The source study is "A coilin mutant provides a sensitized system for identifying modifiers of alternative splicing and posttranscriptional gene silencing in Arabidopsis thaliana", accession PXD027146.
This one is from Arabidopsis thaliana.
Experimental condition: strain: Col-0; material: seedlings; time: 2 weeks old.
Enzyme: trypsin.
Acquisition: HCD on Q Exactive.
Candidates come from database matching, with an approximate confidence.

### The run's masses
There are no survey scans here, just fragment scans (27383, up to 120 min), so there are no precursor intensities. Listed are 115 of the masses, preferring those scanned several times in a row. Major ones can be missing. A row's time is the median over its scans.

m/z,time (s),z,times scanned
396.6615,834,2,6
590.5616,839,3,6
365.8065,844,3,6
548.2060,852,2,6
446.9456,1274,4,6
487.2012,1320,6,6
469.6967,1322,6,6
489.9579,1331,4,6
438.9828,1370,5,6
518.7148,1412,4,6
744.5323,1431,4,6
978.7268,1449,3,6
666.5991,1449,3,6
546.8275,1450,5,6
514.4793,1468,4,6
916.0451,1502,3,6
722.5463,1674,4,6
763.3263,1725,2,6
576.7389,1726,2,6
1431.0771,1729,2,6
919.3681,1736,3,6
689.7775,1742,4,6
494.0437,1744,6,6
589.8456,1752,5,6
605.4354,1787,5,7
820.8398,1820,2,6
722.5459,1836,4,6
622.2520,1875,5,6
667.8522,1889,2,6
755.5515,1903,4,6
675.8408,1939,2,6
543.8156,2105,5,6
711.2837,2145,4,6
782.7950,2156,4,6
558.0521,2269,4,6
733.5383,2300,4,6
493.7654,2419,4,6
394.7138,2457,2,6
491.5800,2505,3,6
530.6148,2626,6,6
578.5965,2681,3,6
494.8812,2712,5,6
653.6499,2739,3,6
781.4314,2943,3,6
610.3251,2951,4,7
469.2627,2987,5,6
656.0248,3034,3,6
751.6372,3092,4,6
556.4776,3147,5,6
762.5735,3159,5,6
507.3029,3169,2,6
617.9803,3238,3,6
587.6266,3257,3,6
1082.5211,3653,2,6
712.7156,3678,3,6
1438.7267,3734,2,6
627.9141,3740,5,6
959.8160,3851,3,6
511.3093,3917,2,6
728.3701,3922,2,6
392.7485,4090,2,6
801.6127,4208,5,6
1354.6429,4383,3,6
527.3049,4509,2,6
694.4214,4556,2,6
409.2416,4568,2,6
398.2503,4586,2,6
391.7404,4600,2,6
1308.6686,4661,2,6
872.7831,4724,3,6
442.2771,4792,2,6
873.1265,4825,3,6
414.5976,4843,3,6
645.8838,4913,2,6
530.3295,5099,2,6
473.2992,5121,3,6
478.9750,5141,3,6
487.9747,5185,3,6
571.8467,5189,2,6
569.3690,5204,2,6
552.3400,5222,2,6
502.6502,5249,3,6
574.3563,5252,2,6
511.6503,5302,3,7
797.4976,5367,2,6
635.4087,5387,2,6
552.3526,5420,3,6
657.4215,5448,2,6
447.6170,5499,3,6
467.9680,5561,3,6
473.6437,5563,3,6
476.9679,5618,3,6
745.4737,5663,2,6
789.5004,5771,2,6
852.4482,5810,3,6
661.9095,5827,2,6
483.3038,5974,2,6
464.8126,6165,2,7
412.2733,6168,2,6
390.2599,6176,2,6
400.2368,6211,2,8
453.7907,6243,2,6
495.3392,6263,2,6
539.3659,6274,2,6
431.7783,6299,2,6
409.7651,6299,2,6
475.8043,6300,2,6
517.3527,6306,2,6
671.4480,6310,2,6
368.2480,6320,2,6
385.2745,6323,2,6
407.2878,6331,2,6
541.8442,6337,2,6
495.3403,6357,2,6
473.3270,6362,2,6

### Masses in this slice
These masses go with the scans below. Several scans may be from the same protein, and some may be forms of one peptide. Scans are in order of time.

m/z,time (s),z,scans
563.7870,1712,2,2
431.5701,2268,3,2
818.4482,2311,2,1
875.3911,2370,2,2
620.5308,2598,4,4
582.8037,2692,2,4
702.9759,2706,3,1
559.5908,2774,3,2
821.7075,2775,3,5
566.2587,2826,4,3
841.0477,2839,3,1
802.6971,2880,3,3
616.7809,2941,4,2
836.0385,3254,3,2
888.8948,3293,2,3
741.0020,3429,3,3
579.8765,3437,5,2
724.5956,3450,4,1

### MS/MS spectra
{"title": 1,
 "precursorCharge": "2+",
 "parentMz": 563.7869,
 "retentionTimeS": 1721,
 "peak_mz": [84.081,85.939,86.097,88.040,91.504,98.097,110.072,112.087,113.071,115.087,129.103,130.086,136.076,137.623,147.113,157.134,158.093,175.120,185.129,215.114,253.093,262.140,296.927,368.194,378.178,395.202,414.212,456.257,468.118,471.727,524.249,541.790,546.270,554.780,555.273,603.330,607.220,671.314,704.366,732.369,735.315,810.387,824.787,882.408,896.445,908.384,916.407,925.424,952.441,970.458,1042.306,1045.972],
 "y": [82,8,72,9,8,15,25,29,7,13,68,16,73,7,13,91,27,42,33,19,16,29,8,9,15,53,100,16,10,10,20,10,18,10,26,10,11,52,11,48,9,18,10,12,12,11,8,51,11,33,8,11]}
Top hit: ALDRFEYGR
Assignment confidence: 99%
Ions assigned: immonium L/I 86.097, immonium D 88.040, immonium R-NH3 112.087, immonium Y 136.076, a2 157.134, y1-NH3 158.093, y1 175.120, b2 185.129, y2-NH3 215.114, y3-NH3 378.178, y3 395.202, y6^2+ 414.212, b4 456.257, y7^2+ 471.727, y4 524.249, precursor-H2O^2+ 554.780, precursor-NH3^2+ 555.273, b5 603.330, y5 671.314, b6 732.369, y6-NH3 810.387, y7-NH3 925.424

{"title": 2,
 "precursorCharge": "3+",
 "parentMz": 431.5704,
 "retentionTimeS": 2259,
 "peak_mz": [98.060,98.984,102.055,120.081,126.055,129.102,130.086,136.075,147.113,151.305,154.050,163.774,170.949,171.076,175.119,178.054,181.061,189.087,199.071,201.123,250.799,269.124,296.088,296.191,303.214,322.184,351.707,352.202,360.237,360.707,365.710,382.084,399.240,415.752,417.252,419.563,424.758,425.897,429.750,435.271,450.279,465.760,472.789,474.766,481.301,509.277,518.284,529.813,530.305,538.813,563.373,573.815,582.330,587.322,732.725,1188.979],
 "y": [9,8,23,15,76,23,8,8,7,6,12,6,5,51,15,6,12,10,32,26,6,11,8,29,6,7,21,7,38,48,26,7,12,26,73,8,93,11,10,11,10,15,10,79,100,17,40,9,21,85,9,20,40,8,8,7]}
Top hit: ESDLERLFRK
Assignment confidence: 99%
Ions assigned: a1 102.055, immonium F 120.081, y1-H2O 129.102, y1-NH3 130.086, y1 147.113, a2 189.087, b2-H2O 199.071, y2 303.214, y5^2+ 360.237, y6-H2O^2+ 415.752, y6^2+ 424.758, precursor-NH3^3+ 425.897, y3 450.279, y7-NH3^2+ 472.789, y7^2+ 481.301, y8-H2O^2+ 529.813, y8-NH3^2+ 530.305, y8^2+ 538.813, y9-NH3^2+ 573.815, y9^2+ 582.330

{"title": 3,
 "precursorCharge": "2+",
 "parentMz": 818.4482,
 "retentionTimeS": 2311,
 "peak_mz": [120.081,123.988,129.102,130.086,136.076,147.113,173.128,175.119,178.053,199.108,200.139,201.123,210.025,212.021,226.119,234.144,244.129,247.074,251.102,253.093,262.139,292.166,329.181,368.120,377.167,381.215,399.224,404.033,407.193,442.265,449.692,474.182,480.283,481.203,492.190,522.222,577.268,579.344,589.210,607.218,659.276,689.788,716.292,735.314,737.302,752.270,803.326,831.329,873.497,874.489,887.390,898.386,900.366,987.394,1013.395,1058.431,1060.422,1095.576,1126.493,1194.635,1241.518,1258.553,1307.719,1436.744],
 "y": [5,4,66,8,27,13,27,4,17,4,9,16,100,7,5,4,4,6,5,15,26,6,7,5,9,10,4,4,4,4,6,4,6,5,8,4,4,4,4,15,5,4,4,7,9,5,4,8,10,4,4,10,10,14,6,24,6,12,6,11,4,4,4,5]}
Top hit: AKEIVNSESVVVFSK
Assignment confidence: 99%
Ions assigned: immonium F 120.081, y1-H2O 129.102, y1-NH3 130.086, y1 147.113, b2 200.139, y2 234.144, b3 329.181, y3 381.215, b4 442.265, y4 480.283, y5 579.344, y10 1095.576, y11 1194.635, y12 1307.719, y13 1436.744

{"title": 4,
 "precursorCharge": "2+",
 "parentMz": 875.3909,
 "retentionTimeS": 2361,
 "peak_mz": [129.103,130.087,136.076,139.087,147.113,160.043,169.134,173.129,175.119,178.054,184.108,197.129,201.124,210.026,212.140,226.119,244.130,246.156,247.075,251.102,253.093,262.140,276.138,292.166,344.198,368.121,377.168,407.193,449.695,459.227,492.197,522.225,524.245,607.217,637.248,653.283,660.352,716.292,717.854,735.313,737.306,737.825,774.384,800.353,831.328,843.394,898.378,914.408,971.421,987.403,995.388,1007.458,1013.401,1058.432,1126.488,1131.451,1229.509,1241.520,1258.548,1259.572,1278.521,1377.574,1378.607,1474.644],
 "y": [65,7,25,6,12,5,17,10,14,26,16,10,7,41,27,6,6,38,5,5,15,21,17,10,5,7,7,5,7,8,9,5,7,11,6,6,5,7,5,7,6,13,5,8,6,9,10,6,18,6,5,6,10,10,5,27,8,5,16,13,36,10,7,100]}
Top hit: M(+15.99)KPVFC(+57.02)GNFEYDAR
Assignment confidence: 99%
Ions assigned: immonium Y 136.076, y1 175.119, b2-CH4SO 212.140, y2 246.156, b2 276.138, internal-PVF 344.198, y4 524.245, y5 653.283, y12^2+ 737.825, y6 800.353, precursor-CH4SO^2+ 843.394, y7 914.408, y8 971.421, y9 1131.451, y10 1278.521, y11 1377.574, y12 1474.644

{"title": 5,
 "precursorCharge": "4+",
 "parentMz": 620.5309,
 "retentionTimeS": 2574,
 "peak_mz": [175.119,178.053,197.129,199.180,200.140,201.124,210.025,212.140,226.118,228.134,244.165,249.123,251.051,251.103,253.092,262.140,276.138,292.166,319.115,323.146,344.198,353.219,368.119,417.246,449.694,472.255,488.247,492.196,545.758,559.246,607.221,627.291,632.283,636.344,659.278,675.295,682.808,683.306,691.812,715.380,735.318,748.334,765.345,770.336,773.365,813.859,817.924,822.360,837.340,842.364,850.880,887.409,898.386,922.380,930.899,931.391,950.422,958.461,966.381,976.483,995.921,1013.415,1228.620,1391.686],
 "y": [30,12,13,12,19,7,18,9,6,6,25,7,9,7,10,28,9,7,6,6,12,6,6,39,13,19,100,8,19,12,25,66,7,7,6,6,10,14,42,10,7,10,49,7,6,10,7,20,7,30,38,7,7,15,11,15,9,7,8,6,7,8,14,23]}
Top hit: M(+15.99)KPVFC(+57.02)GNFEYDARESDLER
Assignment confidence: 99%
Ions assigned: y1 175.119, internal-PV 197.129, b2-CH4SO 212.140, b2 276.138, internal-PVF 344.198, y3 417.246, b4 472.255, y8^2+ 488.247, y9^2+ 545.758, y10^2+ 627.291, internal-PVFC(+57.02)GN 675.295, y11-H2O^2+ 682.808, y11-NH3^2+ 683.306, y11^2+ 691.812, y18^3+ 735.318, y12^2+ 765.345, y13-NH3^2+ 813.859, y13^2+ 822.360, y14-NH3^2+ 842.364, y14^2+ 850.880, y7-NH3 887.409, b15-NH3^2+ 922.380, b15^2+ 930.899, b8 950.422, y8-NH3 958.461, y16-NH3^2+ 995.921

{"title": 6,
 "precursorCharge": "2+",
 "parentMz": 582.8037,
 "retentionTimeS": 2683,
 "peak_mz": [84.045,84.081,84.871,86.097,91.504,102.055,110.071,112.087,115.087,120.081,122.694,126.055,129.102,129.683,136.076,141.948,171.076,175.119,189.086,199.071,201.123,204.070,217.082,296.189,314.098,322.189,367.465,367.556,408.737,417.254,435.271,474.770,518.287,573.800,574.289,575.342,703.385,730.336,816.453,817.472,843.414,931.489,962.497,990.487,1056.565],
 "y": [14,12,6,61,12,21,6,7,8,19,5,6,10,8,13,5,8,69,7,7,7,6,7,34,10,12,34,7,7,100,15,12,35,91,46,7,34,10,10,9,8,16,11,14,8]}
Against scan 2, this peptide measures about 128.10 Da lighter. Moved by the same mass, divided by the ion's charge: that scan's y2 to 175.119 (y1 here), y3 to 322.189 (y2 here), y5^2+ to 296.189 (y4^2+ here), y7^2+ to 417.254 (y6^2+ here), y8^2+ to 474.770 (y7^2+ here).
Top hit: ESDLERLFR
Assignment confidence: 99%
Ions assigned: immonium E-H2O 84.045, immonium L/I 86.097, a1 102.055, immonium R-NH3 112.087, immonium F 120.081, y1 175.119, a2 189.086, b2-H2O 199.071, b2 217.082, y4^2+ 296.189, b3-H2O 314.098, y2 322.189, y6-NH3^2+ 408.737, y6^2+ 417.254, y3 435.271, y7^2+ 474.770, y8^2+ 518.287, precursor-H2O^2+ 573.800, precursor-NH3^2+ 574.289, y5-NH3 703.385, b6 730.336, b7 843.414, y7-NH3 931.489, a8 962.497, b8 990.487

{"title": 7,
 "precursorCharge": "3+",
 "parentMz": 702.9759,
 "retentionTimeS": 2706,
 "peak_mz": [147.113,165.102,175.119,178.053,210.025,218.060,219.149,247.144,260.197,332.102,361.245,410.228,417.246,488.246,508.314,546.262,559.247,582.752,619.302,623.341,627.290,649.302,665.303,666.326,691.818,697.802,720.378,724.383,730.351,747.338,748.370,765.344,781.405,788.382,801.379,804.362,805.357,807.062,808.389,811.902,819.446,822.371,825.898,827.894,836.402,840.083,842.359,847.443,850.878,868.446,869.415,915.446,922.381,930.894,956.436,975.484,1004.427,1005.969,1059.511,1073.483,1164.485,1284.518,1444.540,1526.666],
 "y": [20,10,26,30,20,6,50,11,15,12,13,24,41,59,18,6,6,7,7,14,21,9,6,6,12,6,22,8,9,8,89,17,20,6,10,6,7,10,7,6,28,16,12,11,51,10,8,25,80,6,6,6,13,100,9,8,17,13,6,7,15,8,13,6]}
Relative to scan 5, this peptide measures about 372.19 Da lighter. Recurring here: scan 5's y1, y3, y8^2+, y10^2+, y11^2+, y12^2+, y13^2+ and y14^2+.
Top hit: VFC(+57.02)GNFEYDARESDLER
Assignment confidence: 99%
Ions assigned: y1 175.119, internal-C(+57.02)G 218.060, a2 219.149, b2 247.144, internal-C(+57.02)GN 332.102, y3 417.246, y8^2+ 488.246, y5 619.302, y10^2+ 627.290, y11^2+ 691.818, y12^2+ 765.344, y13^2+ 822.371, y14-NH3^2+ 842.359, y14^2+ 850.878, y15-NH3^2+ 922.381, y15^2+ 930.894, y8 975.484, y16^2+ 1004.427, y9-NH3 1073.483

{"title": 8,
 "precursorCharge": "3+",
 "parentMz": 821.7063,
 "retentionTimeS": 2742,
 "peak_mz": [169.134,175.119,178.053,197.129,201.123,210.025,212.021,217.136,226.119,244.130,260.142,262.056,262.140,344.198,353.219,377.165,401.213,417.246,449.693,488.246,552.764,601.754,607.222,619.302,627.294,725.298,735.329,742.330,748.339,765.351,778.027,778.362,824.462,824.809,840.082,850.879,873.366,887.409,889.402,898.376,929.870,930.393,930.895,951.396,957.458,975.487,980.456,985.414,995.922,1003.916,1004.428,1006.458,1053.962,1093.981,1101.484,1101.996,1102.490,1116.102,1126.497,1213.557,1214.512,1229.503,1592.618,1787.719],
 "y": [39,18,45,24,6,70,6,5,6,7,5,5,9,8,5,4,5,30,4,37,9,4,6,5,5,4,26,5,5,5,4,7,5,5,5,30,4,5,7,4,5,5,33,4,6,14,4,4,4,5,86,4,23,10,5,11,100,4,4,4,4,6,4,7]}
Compared with scan 5, the neutral mass is about 16.00 Da lighter. Recurring here: that scan's y1, y3, y8^2+, y10^2+, y12^2+, y14^2+ and y18^3+. Shifted by that mass: that scan's b2 to 260.142.
Top hit: MKPVFC(+57.02)GNFEYDARESDLER
Assignment confidence: 99%
Ions assigned: internal-PV-CO 169.134, y1 175.119, internal-PV 197.129, b2 260.142, internal-PVF 344.198, y3 417.246, y8^2+ 488.246, y5 619.302, y10^2+ 627.294, y18^3+ 735.329, y12^2+ 765.351, y19^3+ 778.027, y19^3+ isotope 778.362, y14^2+ 850.879, y15^2+ 930.895, y8 975.487, y16-NH3^2+ 995.922, y16^2+ 1004.428, y17^2+ 1053.962, y18-NH3^2+ 1093.981, y18^2+ 1102.490

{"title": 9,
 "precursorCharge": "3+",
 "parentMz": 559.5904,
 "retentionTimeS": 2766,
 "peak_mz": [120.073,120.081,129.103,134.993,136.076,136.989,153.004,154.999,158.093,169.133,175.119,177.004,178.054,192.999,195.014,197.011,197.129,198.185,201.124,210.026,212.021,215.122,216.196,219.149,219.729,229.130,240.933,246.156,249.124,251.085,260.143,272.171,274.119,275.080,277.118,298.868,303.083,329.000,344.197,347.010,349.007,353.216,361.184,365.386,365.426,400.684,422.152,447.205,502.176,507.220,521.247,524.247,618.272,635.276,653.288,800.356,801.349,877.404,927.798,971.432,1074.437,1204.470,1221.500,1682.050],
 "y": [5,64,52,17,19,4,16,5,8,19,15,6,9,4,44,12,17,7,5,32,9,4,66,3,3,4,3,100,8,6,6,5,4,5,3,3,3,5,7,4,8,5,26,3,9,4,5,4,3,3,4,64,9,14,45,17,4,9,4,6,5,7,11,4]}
Relative to scan 4, the neutral mass is about 73.02 Da lighter. Shared peaks include that scan's y1, y2, y4, y5, y6 and y8.
Top hit: MKPVFCGNFEYDAR
Assignment confidence: 99%
Ions assigned: immonium F 120.081, immonium Y 136.076, y1-NH3 158.093, internal-PV-CO 169.133, y1 175.119, internal-PV 197.129, y2-NH3 229.130, y2 246.156, internal-FE-CO 249.124, internal-FC 251.085, b2 260.143, internal-CGN 275.080, internal-FE 277.118, internal-PVF 344.197, y3 361.184, y6^2+ 400.684, internal-FCGN 422.152, internal-PVFC 447.205, y4-NH3 507.220, y4 524.247, internal-PVFCGN 618.272, y5-H2O 635.276, y5 653.288, y6 800.356, b8 877.404, y8 971.432, y9 1074.437, y10-NH3 1204.470, y10 1221.500

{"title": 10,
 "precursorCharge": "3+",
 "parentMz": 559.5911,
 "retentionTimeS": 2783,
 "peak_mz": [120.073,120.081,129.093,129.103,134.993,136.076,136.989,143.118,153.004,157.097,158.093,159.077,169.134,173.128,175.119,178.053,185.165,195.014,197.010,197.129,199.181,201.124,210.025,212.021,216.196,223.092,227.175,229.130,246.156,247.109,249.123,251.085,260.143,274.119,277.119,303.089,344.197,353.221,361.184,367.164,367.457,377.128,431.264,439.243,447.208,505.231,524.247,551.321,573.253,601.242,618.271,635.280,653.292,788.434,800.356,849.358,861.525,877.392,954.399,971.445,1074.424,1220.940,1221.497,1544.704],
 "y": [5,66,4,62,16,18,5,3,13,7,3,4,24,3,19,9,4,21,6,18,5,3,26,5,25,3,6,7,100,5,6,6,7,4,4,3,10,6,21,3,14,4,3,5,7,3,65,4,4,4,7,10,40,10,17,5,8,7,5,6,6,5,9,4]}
Same precursor as scan 9 and at about the same time. Shared peaks include that scan's y1, y2, y3, y4, y5, y6, y9 and y10.
Top hit: MKPVFCGNFEYDAR
Assignment confidence: 98%
Ions assigned: immonium F 120.081, immonium Y 136.076, y1-NH3 158.093, internal-PV-CO 169.134, y1 175.119, internal-PV 197.129, internal-FC-CO 223.092, y2-NH3 229.130, y2 246.156, internal-FE-CO 249.123, internal-FC 251.085, b2 260.143, internal-FE 277.119, internal-PVF 344.197, y3 361.184, b4-NH3 439.243, internal-PVFC 447.208, y4 524.247, internal-PVFCGN 618.271, y5-H2O 635.280, y5 653.292, y6 800.356, y8-NH3 954.399, y9 1074.424, y10 1221.497

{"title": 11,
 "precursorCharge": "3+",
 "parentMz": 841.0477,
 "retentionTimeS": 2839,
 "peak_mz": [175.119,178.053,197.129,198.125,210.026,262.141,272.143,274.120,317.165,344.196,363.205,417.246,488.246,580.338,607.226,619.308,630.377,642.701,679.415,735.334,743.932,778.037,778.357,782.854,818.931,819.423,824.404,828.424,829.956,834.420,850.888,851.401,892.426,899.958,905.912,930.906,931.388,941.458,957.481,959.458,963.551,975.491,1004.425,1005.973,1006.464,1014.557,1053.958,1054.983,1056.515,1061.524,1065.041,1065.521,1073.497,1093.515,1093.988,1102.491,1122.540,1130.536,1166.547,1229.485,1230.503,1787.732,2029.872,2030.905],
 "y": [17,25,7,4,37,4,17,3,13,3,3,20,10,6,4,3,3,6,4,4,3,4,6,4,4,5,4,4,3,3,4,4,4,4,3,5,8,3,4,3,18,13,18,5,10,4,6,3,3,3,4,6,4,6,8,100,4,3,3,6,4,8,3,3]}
Against scan 5, the neutral mass is about 42.03 Da heavier. Recurring here: scan 5's y1, y3, y8^2+, y14^2+ and y18^3+.
Top hit: (+42.01)-M(+15.99)KPVFC(+57.02)GNFEYDARESDLER
Assignment confidence: 90%
Ions assigned: y1 175.119, internal-PV 197.129, internal-PVF 344.196, y3 417.246, y8^2+ 488.246, y5 619.308, y18^3+ 735.334, y14^2+ 850.888, y15^2+ 930.906, y8-H2O 957.481, y8 975.491, y16^2+ 1004.425, y17^2+ 1053.958, y9-NH3 1073.497, y18-NH3^2+ 1093.988, y18^2+ 1102.491, y19^2+ 1166.547

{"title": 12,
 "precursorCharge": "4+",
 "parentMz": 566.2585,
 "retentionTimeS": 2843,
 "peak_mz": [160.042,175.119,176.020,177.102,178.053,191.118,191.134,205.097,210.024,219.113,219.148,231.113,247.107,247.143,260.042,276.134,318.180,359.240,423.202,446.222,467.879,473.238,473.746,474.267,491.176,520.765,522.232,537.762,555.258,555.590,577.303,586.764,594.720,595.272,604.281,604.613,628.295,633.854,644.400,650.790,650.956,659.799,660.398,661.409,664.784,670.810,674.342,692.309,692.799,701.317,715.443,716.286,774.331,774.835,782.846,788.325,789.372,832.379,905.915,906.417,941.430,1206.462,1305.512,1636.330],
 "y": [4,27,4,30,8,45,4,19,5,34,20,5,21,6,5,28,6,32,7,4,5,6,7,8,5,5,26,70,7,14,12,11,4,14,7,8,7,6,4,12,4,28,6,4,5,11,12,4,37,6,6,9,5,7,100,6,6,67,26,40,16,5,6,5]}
Top hit: QGFAFVYMEDERDAEDAIR
Assignment confidence: 99%
Ions assigned: y1 175.119, internal-GFA 276.134, internal-AFV 318.180, y3 359.240, internal-GFAF 423.202, y8^2+ 473.238, y4 474.267, y9^2+ 537.762, y10-NH3^2+ 586.764, y10^2+ 595.272, y11-H2O^2+ 650.790, y11^2+ 659.799, y6 674.342, y7 789.372

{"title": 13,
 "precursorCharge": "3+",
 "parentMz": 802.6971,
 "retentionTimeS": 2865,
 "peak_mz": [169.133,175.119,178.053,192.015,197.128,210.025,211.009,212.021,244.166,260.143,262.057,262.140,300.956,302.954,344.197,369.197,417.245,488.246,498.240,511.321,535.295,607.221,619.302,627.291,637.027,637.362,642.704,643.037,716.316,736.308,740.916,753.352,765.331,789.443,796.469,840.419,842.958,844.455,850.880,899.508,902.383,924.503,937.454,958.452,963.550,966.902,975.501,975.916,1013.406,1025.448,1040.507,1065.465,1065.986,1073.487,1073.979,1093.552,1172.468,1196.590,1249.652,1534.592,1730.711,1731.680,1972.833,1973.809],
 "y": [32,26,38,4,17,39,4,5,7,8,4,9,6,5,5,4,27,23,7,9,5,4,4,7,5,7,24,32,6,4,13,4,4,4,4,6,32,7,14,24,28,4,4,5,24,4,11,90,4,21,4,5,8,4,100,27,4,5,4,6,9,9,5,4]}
Relative to scan 8, this peptide measures about 57.03 Da lighter. Shared peaks include that scan's b2, y1, y3, y5, y8^2+, y10^2+ and y14^2+. Moved by the same mass, divided by the ion's charge: scan 8's y15^2+ to 902.383, y16^2+ to 975.916, y17^2+ to 1025.448, y18^2+ to 1073.979, y18^3+ to 716.316.
Top hit: MKPVFCGNFEYDARESDLER
Assignment confidence: 99%
Ions assigned: internal-PV-CO 169.133, y1 175.119, internal-PV 197.128, b2 260.143, internal-PVF 344.197, y3 417.245, y8^2+ 488.246, y5 619.302, y10^2+ 627.291, y18^3+ 716.316, y14^2+ 850.880, y15^2+ 902.383, y8-NH3 958.452, y16^2+ 975.916, y17^2+ 1025.448, y18-NH3^2+ 1065.465, y9-NH3 1073.487, y18^2+ 1073.979, b17-NH3 1972.833

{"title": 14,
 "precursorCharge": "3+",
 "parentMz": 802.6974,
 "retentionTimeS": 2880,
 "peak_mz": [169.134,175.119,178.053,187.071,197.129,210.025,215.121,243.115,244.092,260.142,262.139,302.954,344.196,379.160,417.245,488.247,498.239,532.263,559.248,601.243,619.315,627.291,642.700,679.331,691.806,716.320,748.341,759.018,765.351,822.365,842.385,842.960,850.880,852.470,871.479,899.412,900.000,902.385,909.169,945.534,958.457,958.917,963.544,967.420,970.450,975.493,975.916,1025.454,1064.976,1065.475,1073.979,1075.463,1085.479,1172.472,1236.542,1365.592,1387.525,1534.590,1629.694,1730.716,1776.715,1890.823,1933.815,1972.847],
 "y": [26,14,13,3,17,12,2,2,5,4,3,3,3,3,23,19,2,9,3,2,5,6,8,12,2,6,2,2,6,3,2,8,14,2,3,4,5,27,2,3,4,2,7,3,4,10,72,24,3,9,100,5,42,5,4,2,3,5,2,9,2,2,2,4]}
Same precursor as scan 13 and at about the same time. Recurring here: that scan's y8^2+, y10^2+, y14^2+, y15^2+, y16^2+, y17^2+, y18^2+ and y18^3+.
Top hit: MKPVFCGNFEYDARESDLER
Assignment confidence: 99%
Ions assigned: internal-PV-CO 169.134, y1 175.119, internal-DA 187.071, internal-PV 197.129, b2-NH3 243.115, b2 260.142, internal-PVF 344.196, y3 417.245, y8^2+ 488.247, y10^2+ 627.291, y11^2+ 691.806, y18^3+ 716.320, y6 748.341, y19^3+ 759.018, y12^2+ 765.351, y13^2+ 822.365, y14^2+ 850.880, y15^2+ 902.385, y8-NH3 958.457, y8 975.493, y16^2+ 975.916, y17^2+ 1025.454, y18-H2O^2+ 1064.976, y18-NH3^2+ 1065.475, y18^2+ 1073.979, y10-NH3 1236.542, y11-NH3 1365.592, y16-NH3 1933.815, b17-NH3 1972.847

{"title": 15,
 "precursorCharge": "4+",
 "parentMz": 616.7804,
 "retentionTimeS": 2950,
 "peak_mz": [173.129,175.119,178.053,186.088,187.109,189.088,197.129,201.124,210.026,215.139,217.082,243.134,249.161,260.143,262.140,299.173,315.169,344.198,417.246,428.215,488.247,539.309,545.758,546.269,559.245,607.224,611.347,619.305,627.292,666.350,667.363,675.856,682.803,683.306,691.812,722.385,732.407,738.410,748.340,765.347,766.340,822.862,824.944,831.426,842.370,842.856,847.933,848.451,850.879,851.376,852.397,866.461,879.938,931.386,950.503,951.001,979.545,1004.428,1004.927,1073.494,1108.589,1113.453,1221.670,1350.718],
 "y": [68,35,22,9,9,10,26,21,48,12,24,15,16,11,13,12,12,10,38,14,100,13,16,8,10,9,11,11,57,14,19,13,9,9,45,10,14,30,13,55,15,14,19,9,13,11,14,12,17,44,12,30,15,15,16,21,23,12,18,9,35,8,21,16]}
Relative to scan 8, the neutral mass is about 1.00 Da heavier. Recurring here: scan 8's b2, y1, y3, y5, y8^2+, y10^2+ and y12^2+. Shifted by that mass, divided by the ion's charge: that scan's y14^2+ to 851.376, y15^2+ to 931.386, y16^2+ to 1004.927.
Top hit: MKPVFC(+57.02)GN(+0.98)FEYDARESDLER
Assignment confidence: 95%
Ions assigned: y1 175.119, b2 260.143, internal-PVF 344.198, y3 417.246, y8^2+ 488.247, y9^2+ 545.758, y5 619.305, y10^2+ 627.292, y11-H2O^2+ 682.803, y11-NH3^2+ 683.306, y11^2+ 691.812, y6 748.340, y12^2+ 765.347, y13^2+ 822.862, y14-H2O^2+ 842.370, y14-NH3^2+ 842.856, y14^2+ 851.376, y15^2+ 931.386, y16^2+ 1004.927, y9-NH3 1073.494

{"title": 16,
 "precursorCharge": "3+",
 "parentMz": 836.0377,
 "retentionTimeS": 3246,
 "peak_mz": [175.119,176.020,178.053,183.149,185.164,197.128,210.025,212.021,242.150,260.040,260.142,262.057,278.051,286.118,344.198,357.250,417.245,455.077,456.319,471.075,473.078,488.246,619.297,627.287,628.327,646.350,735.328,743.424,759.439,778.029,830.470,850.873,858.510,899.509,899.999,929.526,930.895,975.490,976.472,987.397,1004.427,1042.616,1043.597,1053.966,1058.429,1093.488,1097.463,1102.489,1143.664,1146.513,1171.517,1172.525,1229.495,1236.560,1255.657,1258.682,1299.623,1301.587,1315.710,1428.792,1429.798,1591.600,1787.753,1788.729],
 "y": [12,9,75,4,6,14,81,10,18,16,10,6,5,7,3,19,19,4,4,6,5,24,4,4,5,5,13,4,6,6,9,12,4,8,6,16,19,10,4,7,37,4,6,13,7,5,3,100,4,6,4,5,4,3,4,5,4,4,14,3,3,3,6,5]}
Compared with scan 8, this peptide measures about 42.99 Da heavier. Recurring here: that scan's y8^2+, y14^2+, y15^2+, y16^2+, y17^2+, y18^2+, y18^3+ and y19^3+.
Top hit: (+43.01)-MKPVFC(+57.02)GNFEYDARESDLER
Assignment confidence: 75%
Other contenders: MK(+43.01)PVFC(+57.02)GNFEYDARESDLER (confidence 5%)
The site of the modification is ambiguous.
Ions assigned for the leading candidate: y1 175.119, b2-NH3 286.118, internal-PVF 344.198, y3 417.245, y8^2+ 488.246, y5 619.297, b5-H2O 628.327, y18^3+ 735.328, y19^3+ 778.029, y14^2+ 850.873, y15^2+ 930.895, y8 975.490, y16^2+ 1004.427, y17^2+ 1053.966, y18^2+ 1102.489, y10-NH3 1236.560

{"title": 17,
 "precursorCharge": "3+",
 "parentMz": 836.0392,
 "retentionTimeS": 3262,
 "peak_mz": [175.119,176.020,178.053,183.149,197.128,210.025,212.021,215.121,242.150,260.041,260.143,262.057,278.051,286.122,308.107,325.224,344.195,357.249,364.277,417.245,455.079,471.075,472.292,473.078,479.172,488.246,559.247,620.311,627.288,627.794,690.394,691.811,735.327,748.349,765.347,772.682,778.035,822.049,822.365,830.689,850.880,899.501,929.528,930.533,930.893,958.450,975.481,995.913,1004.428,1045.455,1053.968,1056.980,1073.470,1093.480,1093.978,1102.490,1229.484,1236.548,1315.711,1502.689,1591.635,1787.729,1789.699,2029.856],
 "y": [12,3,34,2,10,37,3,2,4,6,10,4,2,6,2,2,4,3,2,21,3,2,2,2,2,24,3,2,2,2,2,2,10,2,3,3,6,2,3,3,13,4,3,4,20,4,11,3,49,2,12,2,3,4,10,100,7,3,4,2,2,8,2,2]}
Relative to scan 8, this peptide measures about 43.00 Da heavier. Recurring here: that scan's y8^2+, y12^2+, y14^2+, y15^2+, y16^2+, y17^2+, y18^2+ and y18^3+.
Top hit: (+43.01)-MKPVFC(+57.02)GNFEYDARESDLER
Assignment confidence: 75%
Other contenders: MK(+43.01)PVFC(+57.02)GNFEYDARESDLER (confidence 10%)
The site of the modification is ambiguous.
Ions assigned for the leading candidate: y1 175.119, internal-PV 197.128, b2-NH3 286.122, internal-FC(+57.02) 308.107, internal-KPV 325.224, internal-PVF 344.195, y3 417.245, internal-KPVF 472.292, internal-FC(+57.02)GN 479.172, y8^2+ 488.246, y11^2+ 691.811, y18^3+ 735.327, y6 748.349, y12^2+ 765.347, y13^2+ 822.365, y14^2+ 850.880, y15^2+ 930.893, y8-NH3 958.450, y8 975.481, y16-NH3^2+ 995.913, y16^2+ 1004.428, y17^2+ 1053.968, b18-NH3^2+ 1093.480, y18-NH3^2+ 1093.978, y18^2+ 1102.490, y10-NH3 1236.548

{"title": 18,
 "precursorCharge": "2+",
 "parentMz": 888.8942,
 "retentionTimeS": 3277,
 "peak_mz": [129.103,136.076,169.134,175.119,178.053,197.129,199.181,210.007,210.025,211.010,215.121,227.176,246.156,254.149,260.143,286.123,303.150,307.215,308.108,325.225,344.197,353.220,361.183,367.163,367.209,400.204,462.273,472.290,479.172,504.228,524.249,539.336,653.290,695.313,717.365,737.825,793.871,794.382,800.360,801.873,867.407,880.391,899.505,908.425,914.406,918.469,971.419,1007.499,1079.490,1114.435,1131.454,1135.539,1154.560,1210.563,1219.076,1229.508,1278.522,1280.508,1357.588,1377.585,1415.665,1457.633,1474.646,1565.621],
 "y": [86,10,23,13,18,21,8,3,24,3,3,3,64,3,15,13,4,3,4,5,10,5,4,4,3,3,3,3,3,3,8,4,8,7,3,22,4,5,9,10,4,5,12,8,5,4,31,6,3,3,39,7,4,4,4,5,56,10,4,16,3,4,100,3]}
Against scan 10, this peptide measures about 100.02 Da heavier. Recurring here: that scan's y1, y2, y3, y4, y5 and y6.
Top hit: (+43.01)-MKPVFC(+57.02)GNFEYDAR
Assignment confidence: 85%
Ions assigned: immonium Y 136.076, internal-PV-CO 169.134, y1 175.119, internal-PV 197.129, y2 246.156, b2-NH3 286.123, b2 303.150, internal-FC(+57.02) 308.108, internal-KPV 325.225, internal-PVF 344.197, y3 361.183, b3 400.204, internal-KPVF 472.290, internal-FC(+57.02)GN 479.172, internal-PVFC(+57.02) 504.228, y4 524.249, y5 653.290, y12^2+ 737.825, y6 800.360, y13^2+ 801.873, precursor-NH3^2+ 880.391, y7 914.406, y8 971.419, y9-NH3 1114.435, y9 1131.454, y10 1278.522, y11 1377.585, y12 1474.646

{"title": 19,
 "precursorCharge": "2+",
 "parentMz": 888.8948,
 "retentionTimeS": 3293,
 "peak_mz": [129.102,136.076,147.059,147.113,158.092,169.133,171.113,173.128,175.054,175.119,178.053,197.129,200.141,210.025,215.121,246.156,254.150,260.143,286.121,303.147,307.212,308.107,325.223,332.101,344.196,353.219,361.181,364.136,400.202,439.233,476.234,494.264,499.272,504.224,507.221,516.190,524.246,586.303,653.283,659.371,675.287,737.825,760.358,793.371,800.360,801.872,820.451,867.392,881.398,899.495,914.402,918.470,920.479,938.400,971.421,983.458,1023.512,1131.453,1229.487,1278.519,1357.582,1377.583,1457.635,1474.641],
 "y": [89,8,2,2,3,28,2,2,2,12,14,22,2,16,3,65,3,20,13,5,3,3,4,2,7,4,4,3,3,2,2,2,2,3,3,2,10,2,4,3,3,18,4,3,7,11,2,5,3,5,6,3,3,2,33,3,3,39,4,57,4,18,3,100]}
Same precursor as scan 18 and at about the same time. The peaks in common include that scan's y7, y8, y9, y10, y11, y12, y12^2+ and y13^2+.
Top hit: (+43.01)-MKPVFC(+57.02)GNFEYDAR
Assignment confidence: 90%
Ions assigned: immonium Y 136.076, a1 147.059, y1-NH3 158.092, internal-PV-CO 169.133, b1 175.054, y1 175.119, internal-PV 197.129, y2 246.156, b2-NH3 286.121, b2 303.147, internal-FC(+57.02) 308.107, internal-KPV 325.223, internal-C(+57.02)GN 332.101, internal-PVF 344.196, y3 361.181, b3 400.202, b4 499.272, internal-PVFC(+57.02) 504.224, y4-NH3 507.221, y4 524.246, y5 653.283, y12^2+ 737.825, y6 800.360, y13^2+ 801.872, y7 914.402, y8 971.421, y9 1131.453, y10 1278.519, y11 1377.583, y12 1474.641

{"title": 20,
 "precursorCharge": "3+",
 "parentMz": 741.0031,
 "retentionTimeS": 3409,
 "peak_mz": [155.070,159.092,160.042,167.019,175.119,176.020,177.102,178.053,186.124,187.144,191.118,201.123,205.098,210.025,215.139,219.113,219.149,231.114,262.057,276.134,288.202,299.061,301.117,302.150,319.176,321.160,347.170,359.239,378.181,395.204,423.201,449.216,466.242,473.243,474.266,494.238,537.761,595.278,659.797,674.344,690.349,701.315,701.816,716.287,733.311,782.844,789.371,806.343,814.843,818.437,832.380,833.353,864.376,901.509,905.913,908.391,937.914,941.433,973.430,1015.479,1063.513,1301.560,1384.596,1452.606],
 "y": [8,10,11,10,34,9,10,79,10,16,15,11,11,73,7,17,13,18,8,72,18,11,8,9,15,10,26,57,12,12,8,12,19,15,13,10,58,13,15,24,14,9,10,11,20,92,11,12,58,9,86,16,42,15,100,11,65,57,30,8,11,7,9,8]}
Top hit: AGFAFVYM(+15.99)EDERDAEDAIR
Assignment confidence: 99%
Ions assigned: y1 175.119, b3 276.134, y2 288.202, a4 319.176, b4 347.170, y3 359.239, internal-GFAF 423.201, a5 466.242, y8^2+ 473.243, y4 474.266, b5 494.238, y9^2+ 537.761, y10^2+ 595.278, y11^2+ 659.797, y6 674.344, y12-CH4SO^2+ 701.315, y12-CH4SO^2+ isotope 701.816, y12^2+ 733.311, y13-CH4SO^2+ 782.844, y7 789.371, y13^2+ 814.843, y14-CH4SO^2+ 832.380, y14^2+ 864.376, y15-CH4SO^2+ 905.913, y15^2+ 937.914, y16-CH4SO^2+ 941.433, y16^2+ 973.430, y11-NH3 1301.560

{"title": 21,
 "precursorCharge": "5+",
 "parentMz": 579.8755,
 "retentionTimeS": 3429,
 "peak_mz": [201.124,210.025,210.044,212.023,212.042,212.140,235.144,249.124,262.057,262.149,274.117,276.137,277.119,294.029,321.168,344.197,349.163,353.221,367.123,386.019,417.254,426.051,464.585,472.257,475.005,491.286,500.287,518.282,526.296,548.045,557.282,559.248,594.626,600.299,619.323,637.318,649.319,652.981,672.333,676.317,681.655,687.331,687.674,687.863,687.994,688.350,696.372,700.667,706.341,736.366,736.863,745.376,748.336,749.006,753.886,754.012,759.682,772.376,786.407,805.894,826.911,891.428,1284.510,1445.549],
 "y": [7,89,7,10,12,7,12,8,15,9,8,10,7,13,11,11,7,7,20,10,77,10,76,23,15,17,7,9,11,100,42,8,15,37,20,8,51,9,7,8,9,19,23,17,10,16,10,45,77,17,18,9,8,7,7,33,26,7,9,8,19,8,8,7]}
Against scan 5, the neutral mass is about 416.25 Da heavier. Shared peaks include that scan's b2 and b4. Shifted by that mass, divided by the ion's charge: scan 5's y8^2+ to 696.372 (y11^2+ here), y9^2+ to 753.886 (y12^2+ here).
Top hit: M(+15.99)KPVFC(+57.02)GNFEYDARESDLERLFR
Assignment confidence: 99%
Ions assigned: b2-CH4SO 212.140, internal-FE-CO 249.124, b2 276.137, internal-FE 277.119, internal-PVF 344.197, y6^2+ 417.254, y11^3+ 464.585, b4 472.257, y8^2+ 518.282, y13^3+ 557.282, y14^3+ 600.299, b5 619.323, y15^3+ 649.319, y16^3+ 687.331, y11-NH3^2+ 687.863, y11^2+ 696.372, y17^3+ 706.341, y12-NH3^2+ 745.376, y12^2+ 753.886, y18^3+ 759.682, b7-CH4SO 772.376, y13-NH3^2+ 826.911, y14-NH3^2+ 891.428

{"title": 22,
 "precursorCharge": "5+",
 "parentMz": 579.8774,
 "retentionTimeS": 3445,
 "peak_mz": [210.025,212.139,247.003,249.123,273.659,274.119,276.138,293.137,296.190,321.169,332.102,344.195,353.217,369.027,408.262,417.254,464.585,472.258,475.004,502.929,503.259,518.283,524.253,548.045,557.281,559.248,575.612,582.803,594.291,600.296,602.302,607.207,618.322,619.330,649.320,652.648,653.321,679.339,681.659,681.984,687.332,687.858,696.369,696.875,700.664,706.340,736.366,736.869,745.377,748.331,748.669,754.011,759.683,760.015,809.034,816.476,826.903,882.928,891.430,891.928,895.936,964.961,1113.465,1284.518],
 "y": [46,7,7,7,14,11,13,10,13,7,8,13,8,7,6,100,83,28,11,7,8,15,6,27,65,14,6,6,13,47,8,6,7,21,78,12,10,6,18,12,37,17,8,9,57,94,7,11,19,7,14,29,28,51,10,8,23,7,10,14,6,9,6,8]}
Same precursor as scan 21 and at about the same time. The peaks in common include scan 21's y11^2+, y11^3+, y13^3+, y14^3+, y15^3+, y16^3+, y17^3+ and y18^3+.
Top hit: M(+15.99)KPVFC(+57.02)GNFEYDARESDLERLFR
Assignment confidence: 98%
Ions assigned: b2-CH4SO 212.139, b2 276.138, y4^2+ 296.190, internal-C(+57.02)GN 332.102, internal-PVF 344.195, b4-CH4SO 408.262, y6^2+ 417.254, y11^3+ 464.585, b4 472.258, y12^3+ 502.929, y12^3+ isotope 503.259, y8^2+ 518.283, y13^3+ 557.281, y9^2+ 582.803, y14^3+ 600.296, b5-NH3 602.302, b5 619.330, y15^3+ 649.320, y16^3+ 687.332, y11-NH3^2+ 687.858, y11^2+ 696.369, y11^2+ isotope 696.875, y17^3+ 706.340, y12-NH3^2+ 745.377, y18^3+ 759.683, y18^3+ isotope 760.015, y6-NH3 816.476, y13-NH3^2+ 826.903, y14-NH3^2+ 891.430, y14-NH3^2+ isotope 891.928, y15-NH3^2+ 964.961

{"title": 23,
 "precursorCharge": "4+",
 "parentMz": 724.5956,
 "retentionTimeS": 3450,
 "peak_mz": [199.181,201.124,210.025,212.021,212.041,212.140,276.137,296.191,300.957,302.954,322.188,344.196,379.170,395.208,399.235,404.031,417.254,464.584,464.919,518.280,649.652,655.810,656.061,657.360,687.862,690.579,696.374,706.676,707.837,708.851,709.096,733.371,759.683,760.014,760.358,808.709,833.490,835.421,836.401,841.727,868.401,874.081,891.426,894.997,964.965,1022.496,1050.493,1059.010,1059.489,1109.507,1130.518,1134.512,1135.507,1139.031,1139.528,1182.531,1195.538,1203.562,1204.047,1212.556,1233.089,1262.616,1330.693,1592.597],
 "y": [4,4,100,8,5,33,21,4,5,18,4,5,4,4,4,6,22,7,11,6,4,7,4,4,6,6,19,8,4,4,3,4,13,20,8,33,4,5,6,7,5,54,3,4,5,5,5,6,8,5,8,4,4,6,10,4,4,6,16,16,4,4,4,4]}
The same neutral mass as scan 22, at another charge and at about the same time. Recurring here: scan 22's b2, y4^2+, y6^2+, y8^2+, y11^2+, y11^3+ and y18^3+.
Top hit: M(+15.99)KPVFC(+57.02)GNFEYDARESDLERLFR
Assignment confidence: 99%
Ions assigned: b2-CH4SO 212.140, b2 276.137, y4^2+ 296.191, y2 322.188, internal-PVF 344.196, internal-LER 399.235, y6^2+ 417.254, y11^3+ 464.584, y11^3+ isotope 464.919, y8^2+ 518.280, y21^4+ 655.810, y21^4+ isotope 656.061, y11-NH3^2+ 687.862, y11^2+ 696.374, y18^3+ 759.683, y18^3+ isotope 760.014, y19^3+ 808.709, y6 833.490, y13^2+ 835.421, y20^3+ 841.727, y21^3+ 874.081, y14-NH3^2+ 891.426, y15-NH3^2+ 964.965, y17-NH3^2+ 1050.493, y17^2+ 1059.010, y18-NH3^2+ 1130.518, y18^2+ 1139.031, y18^2+ isotope 1139.528, y19-H2O^2+ 1203.562, y19-NH3^2+ 1204.047, y19^2+ 1212.556

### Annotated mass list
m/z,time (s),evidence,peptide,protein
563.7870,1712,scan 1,ALDRFEYGR,RS41
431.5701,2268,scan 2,ESDLERLFRK,RS41
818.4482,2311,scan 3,AKEIVNSESVVVFSK,GRXC2
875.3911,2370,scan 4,M(+15.99)KPVFC(+57.02)GNFEYDAR,RS41 (or a close relative)
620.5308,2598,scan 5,M(+15.99)KPVFC(+57.02)GNFEYDARESDLER,RS41
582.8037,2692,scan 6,ESDLERLFR,RS41
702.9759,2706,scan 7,VFC(+57.02)GNFEYDARESDLER,RS41
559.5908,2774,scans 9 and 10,MKPVFCGNFEYDAR,RS41 (or a close relative)
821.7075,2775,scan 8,MKPVFC(+57.02)GNFEYDARESDLER,RS41
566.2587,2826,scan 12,QGFAFVYMEDERDAEDAIR,a variant or close relative of RS41
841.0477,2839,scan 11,(+42.01)-M(+15.99)KPVFC(+57.02)GNFEYDARESDLER,RS41
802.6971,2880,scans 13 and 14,MKPVFCGNFEYDARESDLER,RS41
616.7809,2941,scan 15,MKPVFC(+57.02)GN(+0.98)FEYDARESDLER,RS41
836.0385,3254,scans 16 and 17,(+43.01)-MKPVFC(+57.02)GNFEYDARESDLER (site uncertain),RS41
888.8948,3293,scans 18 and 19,(+43.01)-MKPVFC(+57.02)GNFEYDAR,RS41 (or a close relative)
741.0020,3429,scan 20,AGFAFVYM(+15.99)EDERDAEDAIR,RS41 (or a close relative)
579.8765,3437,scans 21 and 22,M(+15.99)KPVFC(+57.02)GNFEYDARESDLERLFR,RS41
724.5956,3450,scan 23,M(+15.99)KPVFC(+57.02)GNFEYDARESDLERLFR,RS41

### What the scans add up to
- Scans 1, 2, 4, 5, 6, 7, 8, 9, 10, 11, 12, 13, 14, 15, 16, 17, 18, 19, 20, 21, 22 and 23: 9 peptides of Serine/arginine-rich splicing factor RS41 (RS41, P92966) or of its close relatives.